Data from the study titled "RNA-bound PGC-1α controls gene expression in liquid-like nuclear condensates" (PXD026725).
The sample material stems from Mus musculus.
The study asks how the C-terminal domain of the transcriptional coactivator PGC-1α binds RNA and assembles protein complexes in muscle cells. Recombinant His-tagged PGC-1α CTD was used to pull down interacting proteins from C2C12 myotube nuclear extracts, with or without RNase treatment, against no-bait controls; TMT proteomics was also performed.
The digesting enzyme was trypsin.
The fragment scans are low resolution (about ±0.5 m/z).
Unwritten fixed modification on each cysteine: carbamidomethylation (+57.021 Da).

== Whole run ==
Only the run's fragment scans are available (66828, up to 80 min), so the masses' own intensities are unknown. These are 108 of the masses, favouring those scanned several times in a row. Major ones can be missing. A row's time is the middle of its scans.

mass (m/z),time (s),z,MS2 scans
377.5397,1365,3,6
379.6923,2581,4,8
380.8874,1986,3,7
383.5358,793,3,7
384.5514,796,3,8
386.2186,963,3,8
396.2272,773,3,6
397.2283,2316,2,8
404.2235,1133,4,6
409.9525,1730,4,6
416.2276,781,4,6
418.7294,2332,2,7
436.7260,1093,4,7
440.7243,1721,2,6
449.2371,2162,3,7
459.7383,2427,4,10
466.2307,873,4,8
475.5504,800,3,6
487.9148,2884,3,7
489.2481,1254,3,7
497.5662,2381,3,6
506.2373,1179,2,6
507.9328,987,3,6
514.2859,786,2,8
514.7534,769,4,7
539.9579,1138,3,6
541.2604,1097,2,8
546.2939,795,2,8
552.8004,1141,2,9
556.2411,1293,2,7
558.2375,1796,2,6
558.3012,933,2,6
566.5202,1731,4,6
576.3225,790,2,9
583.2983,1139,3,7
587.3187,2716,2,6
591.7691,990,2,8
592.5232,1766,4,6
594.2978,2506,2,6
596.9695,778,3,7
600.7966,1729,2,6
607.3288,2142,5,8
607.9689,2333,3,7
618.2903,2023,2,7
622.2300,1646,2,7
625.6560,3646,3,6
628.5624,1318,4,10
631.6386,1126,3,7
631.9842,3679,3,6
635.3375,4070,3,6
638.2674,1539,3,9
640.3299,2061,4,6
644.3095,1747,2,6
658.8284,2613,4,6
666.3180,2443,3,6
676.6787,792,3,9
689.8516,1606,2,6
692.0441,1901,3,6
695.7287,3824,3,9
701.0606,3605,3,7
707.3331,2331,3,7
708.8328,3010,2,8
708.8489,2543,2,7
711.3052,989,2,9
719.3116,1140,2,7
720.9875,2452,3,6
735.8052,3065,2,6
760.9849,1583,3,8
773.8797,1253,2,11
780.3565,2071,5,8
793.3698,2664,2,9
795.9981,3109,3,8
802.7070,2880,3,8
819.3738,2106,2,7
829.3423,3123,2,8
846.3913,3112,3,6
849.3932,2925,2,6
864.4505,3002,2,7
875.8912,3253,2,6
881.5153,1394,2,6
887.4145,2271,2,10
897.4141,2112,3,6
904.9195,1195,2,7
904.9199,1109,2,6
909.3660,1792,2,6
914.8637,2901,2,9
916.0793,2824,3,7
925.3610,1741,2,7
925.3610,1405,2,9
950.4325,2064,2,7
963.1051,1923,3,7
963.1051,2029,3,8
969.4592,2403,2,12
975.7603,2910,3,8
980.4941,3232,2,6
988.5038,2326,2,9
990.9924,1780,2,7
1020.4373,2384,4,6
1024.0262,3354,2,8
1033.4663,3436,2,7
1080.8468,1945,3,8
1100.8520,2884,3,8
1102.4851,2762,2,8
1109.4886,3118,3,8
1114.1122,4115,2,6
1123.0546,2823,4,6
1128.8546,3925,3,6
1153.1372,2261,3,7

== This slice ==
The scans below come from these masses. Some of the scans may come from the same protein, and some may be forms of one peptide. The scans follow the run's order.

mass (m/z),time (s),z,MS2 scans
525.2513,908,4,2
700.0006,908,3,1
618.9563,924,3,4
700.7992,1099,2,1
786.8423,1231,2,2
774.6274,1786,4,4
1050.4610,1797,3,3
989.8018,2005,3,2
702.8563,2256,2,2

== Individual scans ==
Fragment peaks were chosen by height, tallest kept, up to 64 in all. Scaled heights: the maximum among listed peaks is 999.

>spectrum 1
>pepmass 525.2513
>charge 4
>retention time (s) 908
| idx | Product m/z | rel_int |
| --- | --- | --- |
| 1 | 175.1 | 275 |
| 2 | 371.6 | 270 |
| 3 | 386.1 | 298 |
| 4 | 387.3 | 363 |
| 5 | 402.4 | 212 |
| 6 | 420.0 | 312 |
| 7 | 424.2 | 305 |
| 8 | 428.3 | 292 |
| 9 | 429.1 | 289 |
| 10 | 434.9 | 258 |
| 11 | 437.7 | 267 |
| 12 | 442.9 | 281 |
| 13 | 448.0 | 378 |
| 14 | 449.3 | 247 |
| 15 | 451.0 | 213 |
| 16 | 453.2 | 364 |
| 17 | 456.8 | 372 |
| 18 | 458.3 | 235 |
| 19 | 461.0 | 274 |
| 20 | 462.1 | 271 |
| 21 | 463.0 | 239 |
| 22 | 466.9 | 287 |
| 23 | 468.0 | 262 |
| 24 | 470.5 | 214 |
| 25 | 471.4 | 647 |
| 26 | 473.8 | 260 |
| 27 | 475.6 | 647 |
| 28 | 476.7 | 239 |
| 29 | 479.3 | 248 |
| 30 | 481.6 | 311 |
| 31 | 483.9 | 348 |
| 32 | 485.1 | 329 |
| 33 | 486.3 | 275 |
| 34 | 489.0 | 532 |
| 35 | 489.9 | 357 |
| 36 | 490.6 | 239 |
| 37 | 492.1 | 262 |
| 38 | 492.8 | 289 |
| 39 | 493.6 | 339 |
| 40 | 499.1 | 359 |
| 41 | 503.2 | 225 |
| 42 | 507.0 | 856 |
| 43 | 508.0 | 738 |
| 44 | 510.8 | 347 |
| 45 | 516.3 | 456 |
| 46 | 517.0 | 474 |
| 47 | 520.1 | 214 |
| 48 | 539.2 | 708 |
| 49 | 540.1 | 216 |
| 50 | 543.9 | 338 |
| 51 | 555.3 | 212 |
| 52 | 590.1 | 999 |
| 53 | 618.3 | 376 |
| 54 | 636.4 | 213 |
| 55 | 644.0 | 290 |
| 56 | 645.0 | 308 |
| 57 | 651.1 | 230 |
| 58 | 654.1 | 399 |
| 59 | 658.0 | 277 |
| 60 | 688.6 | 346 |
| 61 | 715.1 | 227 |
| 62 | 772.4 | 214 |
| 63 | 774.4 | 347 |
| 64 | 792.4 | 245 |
Marked peaks:
m/z 175.1: y1
m/z 510.8: y10^2
m/z 539.2: y11^2
m/z 590.1: y12^2
m/z 402.4: b4
m/z 489.0: b5
m/z 618.3: b6
m/z 792.4: b8
m/z 654.1: y13^2 or b14^2
Plausible peptides:
* SRTGSESSQTGASATSGRNTR [99%]
Protein: Eukaryotic translation initiation factor 4B (Eif4b, Q8BGD9)

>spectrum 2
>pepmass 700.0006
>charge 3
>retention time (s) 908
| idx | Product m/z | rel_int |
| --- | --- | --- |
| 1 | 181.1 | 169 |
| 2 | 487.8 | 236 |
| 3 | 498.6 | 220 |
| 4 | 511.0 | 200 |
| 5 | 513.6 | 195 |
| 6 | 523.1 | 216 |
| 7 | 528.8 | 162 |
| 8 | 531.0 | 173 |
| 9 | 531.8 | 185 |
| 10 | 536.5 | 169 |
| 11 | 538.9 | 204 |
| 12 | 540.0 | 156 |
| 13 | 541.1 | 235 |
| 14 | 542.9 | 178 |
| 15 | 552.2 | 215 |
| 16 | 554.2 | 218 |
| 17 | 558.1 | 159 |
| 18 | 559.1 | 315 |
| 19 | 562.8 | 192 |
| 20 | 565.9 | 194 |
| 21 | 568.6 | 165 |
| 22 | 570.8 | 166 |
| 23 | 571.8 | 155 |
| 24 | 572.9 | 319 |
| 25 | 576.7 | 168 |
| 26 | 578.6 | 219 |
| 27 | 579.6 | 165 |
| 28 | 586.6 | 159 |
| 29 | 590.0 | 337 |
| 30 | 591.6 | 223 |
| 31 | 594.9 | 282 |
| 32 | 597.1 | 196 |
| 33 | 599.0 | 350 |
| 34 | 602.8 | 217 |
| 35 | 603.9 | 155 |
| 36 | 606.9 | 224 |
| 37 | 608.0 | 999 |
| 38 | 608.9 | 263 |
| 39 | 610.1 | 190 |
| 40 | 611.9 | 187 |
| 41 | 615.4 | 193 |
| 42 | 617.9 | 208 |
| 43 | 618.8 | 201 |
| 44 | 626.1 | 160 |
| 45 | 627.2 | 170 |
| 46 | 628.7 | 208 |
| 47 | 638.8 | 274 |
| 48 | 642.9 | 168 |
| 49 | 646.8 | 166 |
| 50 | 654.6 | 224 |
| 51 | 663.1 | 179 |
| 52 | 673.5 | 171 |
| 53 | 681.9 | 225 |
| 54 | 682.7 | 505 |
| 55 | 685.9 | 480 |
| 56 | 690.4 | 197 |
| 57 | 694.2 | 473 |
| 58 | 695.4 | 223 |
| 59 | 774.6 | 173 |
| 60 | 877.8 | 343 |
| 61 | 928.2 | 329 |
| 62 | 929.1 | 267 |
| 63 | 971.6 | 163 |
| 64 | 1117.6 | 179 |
Marked peaks:
m/z 690.4: y6
m/z 511.0: y10^2
m/z 590.0: y12^2
m/z 877.8: y18^2
m/z 928.2: y19^2
m/z 654.6: b14^2
m/z 694.2: precursor-H2O^3
Plausible peptides:
* SRTGSESSQTGASATSGRNTR [95%]
Protein: Eukaryotic translation initiation factor 4B (Eif4b, Q8BGD9)

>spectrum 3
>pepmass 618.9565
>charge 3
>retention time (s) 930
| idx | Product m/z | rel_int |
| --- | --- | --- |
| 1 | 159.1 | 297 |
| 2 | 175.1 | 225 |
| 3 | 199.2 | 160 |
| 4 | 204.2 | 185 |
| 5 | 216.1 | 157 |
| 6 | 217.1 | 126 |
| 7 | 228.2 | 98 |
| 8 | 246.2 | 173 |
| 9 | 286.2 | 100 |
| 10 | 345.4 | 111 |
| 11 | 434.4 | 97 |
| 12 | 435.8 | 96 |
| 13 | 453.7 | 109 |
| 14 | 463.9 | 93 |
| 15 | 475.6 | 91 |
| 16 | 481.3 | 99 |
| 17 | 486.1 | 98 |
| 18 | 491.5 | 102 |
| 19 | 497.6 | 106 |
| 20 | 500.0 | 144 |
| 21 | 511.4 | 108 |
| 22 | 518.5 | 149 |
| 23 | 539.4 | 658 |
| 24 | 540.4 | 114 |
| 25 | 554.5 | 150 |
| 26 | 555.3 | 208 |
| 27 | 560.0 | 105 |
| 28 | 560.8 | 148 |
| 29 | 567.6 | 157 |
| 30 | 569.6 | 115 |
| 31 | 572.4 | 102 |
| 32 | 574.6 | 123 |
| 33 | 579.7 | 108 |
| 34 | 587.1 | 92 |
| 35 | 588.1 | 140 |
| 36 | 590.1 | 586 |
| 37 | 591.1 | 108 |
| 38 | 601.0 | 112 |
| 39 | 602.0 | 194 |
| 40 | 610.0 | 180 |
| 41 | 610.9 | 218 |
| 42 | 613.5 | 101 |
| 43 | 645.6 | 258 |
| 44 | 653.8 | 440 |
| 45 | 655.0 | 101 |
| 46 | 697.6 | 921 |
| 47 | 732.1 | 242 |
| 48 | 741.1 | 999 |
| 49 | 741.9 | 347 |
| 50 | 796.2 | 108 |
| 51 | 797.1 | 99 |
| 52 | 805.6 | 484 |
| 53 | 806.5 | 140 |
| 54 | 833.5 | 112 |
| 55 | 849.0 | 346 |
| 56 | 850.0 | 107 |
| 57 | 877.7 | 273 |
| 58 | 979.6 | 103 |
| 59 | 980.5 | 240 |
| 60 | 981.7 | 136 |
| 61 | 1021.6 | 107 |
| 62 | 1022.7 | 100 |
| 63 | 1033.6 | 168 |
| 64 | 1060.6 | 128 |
Compared with scan 1, the neutral mass is about 243.13 Da lighter. Shared peaks include scan 1's y1, y11^2 and y12^2. Moved by the same mass: that scan's b4 to 159.1 (b2 here), b5 to 246.2 (b3 here).
Marked peaks:
m/z 175.1: y1
m/z 475.6: y9^2
m/z 539.4: y11^2
m/z 590.1: y12^2
m/z 653.8: y13^2
m/z 697.6: y14^2
m/z 741.1: y15^2
m/z 805.6: y16^2
m/z 849.0: y17^2
m/z 877.7: y18^2
m/z 159.1: b2
m/z 246.2: b3
m/z 453.7: b10^2
m/z 228.2: b3-H2O
Plausible peptides:
* TGSESSQTGASATSGRNTR [99%]
Protein: Eukaryotic translation initiation factor 4B (Eif4b, Q8BGD9)

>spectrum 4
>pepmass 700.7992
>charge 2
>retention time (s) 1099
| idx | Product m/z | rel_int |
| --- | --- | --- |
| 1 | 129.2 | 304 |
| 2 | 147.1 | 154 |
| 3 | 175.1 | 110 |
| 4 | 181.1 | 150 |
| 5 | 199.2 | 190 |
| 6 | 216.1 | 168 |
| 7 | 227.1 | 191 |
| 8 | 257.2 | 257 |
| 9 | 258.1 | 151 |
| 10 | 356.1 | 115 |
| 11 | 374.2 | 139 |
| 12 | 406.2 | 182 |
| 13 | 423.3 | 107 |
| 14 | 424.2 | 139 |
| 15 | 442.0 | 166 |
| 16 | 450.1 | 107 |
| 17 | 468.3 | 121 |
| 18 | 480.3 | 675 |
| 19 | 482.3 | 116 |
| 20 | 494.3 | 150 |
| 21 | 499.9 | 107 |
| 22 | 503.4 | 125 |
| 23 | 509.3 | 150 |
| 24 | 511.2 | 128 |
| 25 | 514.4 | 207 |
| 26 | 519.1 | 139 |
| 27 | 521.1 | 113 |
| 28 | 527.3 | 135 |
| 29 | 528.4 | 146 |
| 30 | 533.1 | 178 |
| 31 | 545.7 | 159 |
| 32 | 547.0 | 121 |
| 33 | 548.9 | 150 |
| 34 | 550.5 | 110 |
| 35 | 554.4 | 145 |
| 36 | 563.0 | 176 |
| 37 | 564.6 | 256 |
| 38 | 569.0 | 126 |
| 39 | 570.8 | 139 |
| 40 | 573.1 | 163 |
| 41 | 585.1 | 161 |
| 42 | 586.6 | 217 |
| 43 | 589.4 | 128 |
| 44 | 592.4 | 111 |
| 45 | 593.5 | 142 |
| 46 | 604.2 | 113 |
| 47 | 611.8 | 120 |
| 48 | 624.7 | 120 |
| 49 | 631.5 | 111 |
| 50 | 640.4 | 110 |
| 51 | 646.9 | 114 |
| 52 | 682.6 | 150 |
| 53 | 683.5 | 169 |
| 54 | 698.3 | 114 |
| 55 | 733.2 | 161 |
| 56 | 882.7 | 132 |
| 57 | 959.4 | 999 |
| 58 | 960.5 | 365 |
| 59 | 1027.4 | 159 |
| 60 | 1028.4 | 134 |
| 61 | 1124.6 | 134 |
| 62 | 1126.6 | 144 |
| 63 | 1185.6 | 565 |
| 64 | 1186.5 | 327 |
Marked peaks:
m/z 175.1: y1
m/z 533.1: y4
m/z 733.2: y6
m/z 959.4: y8
m/z 480.3: y8^2
m/z 1185.6: y10
m/z 216.1: b2
m/z 442.0: b4
m/z 424.2: b4-H2O
m/z 521.1: b5-H2O
m/z 511.2: a5
m/z 960.5: y8 13C
m/z 1186.5: y10 13C
Plausible peptides:
* SQPEPEAENEDR [90%]
Protein: Ribonuclease P protein subunit p25 (Rpp25, Q91WE3)

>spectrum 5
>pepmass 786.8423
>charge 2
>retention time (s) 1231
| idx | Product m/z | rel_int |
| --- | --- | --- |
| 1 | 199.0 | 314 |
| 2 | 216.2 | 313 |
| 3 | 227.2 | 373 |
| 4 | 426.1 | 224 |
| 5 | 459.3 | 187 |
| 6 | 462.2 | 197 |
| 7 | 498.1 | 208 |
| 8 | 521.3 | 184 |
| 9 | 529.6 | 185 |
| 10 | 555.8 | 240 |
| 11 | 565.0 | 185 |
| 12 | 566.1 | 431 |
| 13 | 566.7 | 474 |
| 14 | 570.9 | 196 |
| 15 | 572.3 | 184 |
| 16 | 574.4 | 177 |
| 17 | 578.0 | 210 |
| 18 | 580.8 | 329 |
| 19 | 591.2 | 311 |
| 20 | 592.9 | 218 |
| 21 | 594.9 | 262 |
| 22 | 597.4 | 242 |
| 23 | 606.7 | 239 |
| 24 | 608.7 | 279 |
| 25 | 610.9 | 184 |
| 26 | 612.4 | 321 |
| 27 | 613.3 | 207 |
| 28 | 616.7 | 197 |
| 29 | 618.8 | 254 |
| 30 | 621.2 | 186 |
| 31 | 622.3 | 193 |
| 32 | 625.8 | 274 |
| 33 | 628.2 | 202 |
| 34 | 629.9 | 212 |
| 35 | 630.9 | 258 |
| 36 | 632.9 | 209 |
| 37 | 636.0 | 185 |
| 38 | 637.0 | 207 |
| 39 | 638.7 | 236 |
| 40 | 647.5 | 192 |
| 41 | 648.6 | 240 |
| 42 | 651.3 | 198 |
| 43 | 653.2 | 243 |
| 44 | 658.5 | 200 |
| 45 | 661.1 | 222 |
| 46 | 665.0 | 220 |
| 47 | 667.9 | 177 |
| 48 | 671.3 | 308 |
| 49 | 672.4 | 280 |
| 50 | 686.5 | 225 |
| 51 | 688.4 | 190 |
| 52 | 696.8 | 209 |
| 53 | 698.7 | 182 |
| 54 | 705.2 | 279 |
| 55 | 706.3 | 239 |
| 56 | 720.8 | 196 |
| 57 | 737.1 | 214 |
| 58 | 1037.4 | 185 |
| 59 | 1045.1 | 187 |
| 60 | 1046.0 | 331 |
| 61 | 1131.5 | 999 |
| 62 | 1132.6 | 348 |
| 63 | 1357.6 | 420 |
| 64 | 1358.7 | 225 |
Against scan 4, the neutral mass is about 172.09 Da heavier. Recurring here: that scan's b2. Moved by the same mass, divided by the ion's charge: scan 4's y8 to 1131.5 (y10 here), y8^2 to 566.7 (y10^2 here), y10 to 1357.6 (y12 here).
Marked peaks:
m/z 462.2: y4
m/z 591.2: y5
m/z 1131.5: y10
m/z 566.7: y10^2
m/z 630.9: y11^2
m/z 1357.6: y12
m/z 216.2: b2
m/z 199.0: b2-NH3
m/z 521.3: b5-H2O
m/z 651.3: b6-NH3
m/z 1132.6: y10 13C
m/z 1358.7: y12 13C
Plausible peptides:
* SQPEPEAENEDRTA [99%]
Protein: Ribonuclease P protein subunit p25 (Rpp25, Q91WE3)

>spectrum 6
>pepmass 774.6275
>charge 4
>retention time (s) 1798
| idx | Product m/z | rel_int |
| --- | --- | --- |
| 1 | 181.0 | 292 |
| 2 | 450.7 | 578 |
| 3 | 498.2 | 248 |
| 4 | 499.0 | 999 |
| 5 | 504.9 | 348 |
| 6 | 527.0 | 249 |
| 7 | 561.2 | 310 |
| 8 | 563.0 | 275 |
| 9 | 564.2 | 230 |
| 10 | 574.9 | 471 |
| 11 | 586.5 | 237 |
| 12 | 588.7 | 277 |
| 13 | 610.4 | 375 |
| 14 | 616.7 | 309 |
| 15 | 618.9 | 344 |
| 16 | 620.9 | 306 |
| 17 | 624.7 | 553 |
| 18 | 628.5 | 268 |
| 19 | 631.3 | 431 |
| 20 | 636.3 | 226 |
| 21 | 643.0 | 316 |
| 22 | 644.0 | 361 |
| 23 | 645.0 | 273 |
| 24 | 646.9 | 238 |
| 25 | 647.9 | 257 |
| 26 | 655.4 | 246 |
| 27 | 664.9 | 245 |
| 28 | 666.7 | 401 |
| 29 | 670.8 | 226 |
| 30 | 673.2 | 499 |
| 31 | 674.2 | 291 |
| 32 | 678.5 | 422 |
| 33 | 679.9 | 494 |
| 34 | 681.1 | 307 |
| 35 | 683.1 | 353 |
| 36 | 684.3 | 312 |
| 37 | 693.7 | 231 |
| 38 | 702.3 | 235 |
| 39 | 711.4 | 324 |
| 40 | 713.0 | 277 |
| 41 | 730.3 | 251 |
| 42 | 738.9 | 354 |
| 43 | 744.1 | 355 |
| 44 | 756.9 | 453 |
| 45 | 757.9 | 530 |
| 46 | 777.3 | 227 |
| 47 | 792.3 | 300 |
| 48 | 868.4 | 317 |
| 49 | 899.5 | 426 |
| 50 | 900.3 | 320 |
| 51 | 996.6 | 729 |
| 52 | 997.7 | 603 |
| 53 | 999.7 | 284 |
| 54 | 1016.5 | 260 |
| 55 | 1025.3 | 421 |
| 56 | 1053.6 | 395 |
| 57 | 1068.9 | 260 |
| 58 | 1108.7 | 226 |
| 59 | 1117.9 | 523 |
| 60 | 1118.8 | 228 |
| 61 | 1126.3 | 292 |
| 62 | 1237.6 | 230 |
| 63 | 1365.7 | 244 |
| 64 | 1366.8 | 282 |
Marked peaks:
m/z 673.2: y6
m/z 899.5: y8
m/z 996.6: y9
m/z 563.0: y10^2
m/z 647.9: y12^2
m/z 1365.7: y13
m/z 588.7: y18^3
m/z 1025.3: y21^2
m/z 1068.9: y22^2
m/z 713.0: y22^3
m/z 655.4: y6-H2O
m/z 1126.3: b11-H2O
m/z 1016.5: y21-NH3^2 or y21-H2O^2
Plausible peptides:
* SQSSDTEQPSPTSGGGKVAAVQPPEEGPSRK [90%]
Protein: Eukaryotic translation initiation factor 4B (Eif4b, Q8BGD9)

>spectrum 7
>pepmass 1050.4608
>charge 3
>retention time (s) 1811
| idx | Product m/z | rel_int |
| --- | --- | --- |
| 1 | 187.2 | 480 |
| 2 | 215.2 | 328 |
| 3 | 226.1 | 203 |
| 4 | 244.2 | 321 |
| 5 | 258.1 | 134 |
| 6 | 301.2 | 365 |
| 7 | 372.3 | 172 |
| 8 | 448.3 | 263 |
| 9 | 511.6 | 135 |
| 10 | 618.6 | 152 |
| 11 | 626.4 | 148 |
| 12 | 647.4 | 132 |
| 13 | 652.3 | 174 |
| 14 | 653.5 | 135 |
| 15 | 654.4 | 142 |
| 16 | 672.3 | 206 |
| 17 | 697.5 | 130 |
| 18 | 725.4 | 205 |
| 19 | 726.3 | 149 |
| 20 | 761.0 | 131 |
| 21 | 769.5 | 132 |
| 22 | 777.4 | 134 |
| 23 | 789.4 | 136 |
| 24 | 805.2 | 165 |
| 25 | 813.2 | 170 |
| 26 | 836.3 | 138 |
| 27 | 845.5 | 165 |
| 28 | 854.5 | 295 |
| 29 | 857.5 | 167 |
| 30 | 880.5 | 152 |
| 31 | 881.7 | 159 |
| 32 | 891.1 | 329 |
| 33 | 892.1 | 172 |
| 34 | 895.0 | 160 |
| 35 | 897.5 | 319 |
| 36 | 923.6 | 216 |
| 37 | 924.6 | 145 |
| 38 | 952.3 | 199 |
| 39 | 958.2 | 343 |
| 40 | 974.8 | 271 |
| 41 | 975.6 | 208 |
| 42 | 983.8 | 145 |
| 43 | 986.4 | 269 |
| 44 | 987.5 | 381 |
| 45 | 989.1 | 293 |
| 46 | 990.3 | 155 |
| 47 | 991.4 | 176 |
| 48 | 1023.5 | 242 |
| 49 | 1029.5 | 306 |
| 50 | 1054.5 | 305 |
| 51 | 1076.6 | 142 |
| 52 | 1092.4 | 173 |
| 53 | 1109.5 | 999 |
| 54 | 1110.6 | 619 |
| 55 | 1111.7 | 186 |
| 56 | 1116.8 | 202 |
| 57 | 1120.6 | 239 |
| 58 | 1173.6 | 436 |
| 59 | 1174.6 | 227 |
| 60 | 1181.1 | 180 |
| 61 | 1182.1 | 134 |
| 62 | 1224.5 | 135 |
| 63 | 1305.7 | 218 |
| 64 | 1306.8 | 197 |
Marked peaks:
m/z 244.2: y2
m/z 301.2: y3
m/z 448.3: y4
m/z 1076.6: y9
m/z 1173.6: y10
m/z 897.5: y23^3
m/z 215.2: b2
m/z 654.4: b7
m/z 725.4: b8
m/z 991.4: b10
m/z 1120.6: b11
m/z 1305.7: b13
m/z 653.5: b13^2
m/z 989.1: b18^2
m/z 187.2: a2
m/z 626.4: a7
m/z 854.5: b9 or b16-H2O^2
m/z 1174.6: y10 13C
m/z 1306.8: b13 13C
Plausible peptides:
* TLTSGGHAEHEGKPYCNHPCYSAM(+15.99)FGPK [90%]
Protein: Cysteine-rich protein 1 (Crip1, P63254)

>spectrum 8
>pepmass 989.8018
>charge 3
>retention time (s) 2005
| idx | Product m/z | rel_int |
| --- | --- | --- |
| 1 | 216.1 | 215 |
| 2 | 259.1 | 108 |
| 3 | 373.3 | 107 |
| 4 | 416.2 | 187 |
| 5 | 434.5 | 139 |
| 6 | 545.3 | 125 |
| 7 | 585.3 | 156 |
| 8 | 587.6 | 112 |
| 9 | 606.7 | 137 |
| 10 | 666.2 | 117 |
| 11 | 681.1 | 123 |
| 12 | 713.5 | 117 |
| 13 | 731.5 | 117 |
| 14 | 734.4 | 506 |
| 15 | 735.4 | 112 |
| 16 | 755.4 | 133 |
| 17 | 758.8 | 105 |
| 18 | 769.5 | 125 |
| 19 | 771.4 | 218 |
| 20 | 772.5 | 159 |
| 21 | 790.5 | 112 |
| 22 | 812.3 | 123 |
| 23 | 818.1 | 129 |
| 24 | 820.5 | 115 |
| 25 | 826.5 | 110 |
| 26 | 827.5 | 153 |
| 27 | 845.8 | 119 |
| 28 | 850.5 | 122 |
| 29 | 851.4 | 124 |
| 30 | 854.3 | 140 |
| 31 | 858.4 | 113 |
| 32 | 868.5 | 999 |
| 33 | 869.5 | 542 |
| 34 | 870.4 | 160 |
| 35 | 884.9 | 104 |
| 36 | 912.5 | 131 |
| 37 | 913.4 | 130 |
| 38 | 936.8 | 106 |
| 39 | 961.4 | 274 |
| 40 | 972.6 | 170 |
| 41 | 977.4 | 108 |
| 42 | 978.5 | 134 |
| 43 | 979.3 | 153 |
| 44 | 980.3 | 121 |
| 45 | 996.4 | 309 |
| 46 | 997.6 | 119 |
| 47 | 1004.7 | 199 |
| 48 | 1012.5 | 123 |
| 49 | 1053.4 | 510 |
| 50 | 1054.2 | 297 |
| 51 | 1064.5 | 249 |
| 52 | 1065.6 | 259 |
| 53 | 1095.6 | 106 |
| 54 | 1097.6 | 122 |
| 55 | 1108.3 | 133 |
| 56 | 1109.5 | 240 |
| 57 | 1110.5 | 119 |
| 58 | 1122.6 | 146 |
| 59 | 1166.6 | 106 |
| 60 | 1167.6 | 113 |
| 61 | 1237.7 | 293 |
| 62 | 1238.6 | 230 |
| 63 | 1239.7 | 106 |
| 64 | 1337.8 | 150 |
Relative to scan 6, the neutral mass is about 128.10 Da lighter. Moved by the same mass, divided by the ion's charge: scan 6's y6 to 545.3 (y5 here), y8 to 771.4 (y7 here), y9 to 868.5 (y8 here), y13 to 1237.7 (y12 here), y22^2 to 1004.7 (y21^2 here).
Marked peaks:
m/z 416.2: y4
m/z 545.3: y5
m/z 771.4: y7
m/z 868.5: y8
m/z 996.4: y9
m/z 1095.6: y10
m/z 1166.6: y11
m/z 1237.7: y12
m/z 912.5: y19^2
m/z 1004.7: y21^2
m/z 1053.4: y22^2
m/z 216.1: b2
m/z 850.5: y8-H2O
m/z 851.4: y8-NH3
m/z 978.5: y9-H2O
m/z 1108.3: y23-H2O^2
m/z 869.5: y8 13C
m/z 997.6: y9 13C
m/z 1238.6: y12 13C
Plausible peptides:
* SQSSDTEQPSPTSGGGKVAAVQPPEEGPSR [99%]
Protein: Eukaryotic translation initiation factor 4B (Eif4b, Q8BGD9)

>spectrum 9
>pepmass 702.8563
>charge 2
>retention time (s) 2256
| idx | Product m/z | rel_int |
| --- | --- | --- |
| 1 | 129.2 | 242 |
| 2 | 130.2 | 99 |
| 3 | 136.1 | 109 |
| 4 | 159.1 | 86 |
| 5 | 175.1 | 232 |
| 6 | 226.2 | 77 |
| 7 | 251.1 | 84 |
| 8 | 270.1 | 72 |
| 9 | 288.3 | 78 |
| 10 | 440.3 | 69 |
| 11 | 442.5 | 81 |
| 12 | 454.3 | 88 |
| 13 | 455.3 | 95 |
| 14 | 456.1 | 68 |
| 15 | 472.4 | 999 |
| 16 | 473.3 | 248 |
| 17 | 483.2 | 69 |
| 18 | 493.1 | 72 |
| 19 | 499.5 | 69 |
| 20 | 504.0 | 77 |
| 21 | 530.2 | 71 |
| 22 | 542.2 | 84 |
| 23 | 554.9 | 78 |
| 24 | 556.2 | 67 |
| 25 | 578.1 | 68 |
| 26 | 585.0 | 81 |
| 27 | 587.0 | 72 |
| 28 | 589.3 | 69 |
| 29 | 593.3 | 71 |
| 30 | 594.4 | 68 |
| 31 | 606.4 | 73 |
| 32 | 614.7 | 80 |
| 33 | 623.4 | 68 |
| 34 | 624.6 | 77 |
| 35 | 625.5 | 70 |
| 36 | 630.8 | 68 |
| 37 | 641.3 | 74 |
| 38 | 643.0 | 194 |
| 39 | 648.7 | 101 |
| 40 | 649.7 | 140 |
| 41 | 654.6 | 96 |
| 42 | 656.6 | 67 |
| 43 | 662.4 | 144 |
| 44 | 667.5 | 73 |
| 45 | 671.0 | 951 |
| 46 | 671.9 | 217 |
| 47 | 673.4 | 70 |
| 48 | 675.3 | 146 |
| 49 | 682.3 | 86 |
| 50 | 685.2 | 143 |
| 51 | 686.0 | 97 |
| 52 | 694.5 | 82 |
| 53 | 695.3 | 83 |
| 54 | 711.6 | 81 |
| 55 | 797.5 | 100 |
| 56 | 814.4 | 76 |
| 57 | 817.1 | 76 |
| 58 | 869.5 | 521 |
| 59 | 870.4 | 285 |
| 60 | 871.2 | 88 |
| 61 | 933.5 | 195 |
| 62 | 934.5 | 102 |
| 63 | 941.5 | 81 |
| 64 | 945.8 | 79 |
Marked peaks: no assignments
Plausible peptides: none found

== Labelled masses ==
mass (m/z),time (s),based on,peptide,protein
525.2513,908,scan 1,SRTGSESSQTGASATSGRNTR,Eif4b
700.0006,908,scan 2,SRTGSESSQTGASATSGRNTR,Eif4b
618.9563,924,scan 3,TGSESSQTGASATSGRNTR,Eif4b
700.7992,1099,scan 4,SQPEPEAENEDR,Rpp25
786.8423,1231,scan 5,SQPEPEAENEDRTA,Rpp25
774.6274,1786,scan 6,SQSSDTEQPSPTSGGGKVAAVQPPEEGPSRK,Eif4b
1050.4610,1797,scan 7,TLTSGGHAEHEGKPYCNHPCYSAM(+15.99)FGPK,Crip1
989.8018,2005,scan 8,SQSSDTEQPSPTSGGGKVAAVQPPEEGPSR,Eif4b
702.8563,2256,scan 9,no label,-

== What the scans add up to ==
- Scans 1, 2, 3, 6 and 8: 4 peptides of Eukaryotic translation initiation factor 4B (Eif4b, Q8BGD9). These scans cover residues 418-438 and 495-525 of its 611 residues.
- Scans 4 and 5: 2 peptides of Ribonuclease P protein subunit p25 (Rpp25, Q91WE3). These scans cover residues 186-199 of its 199 residues.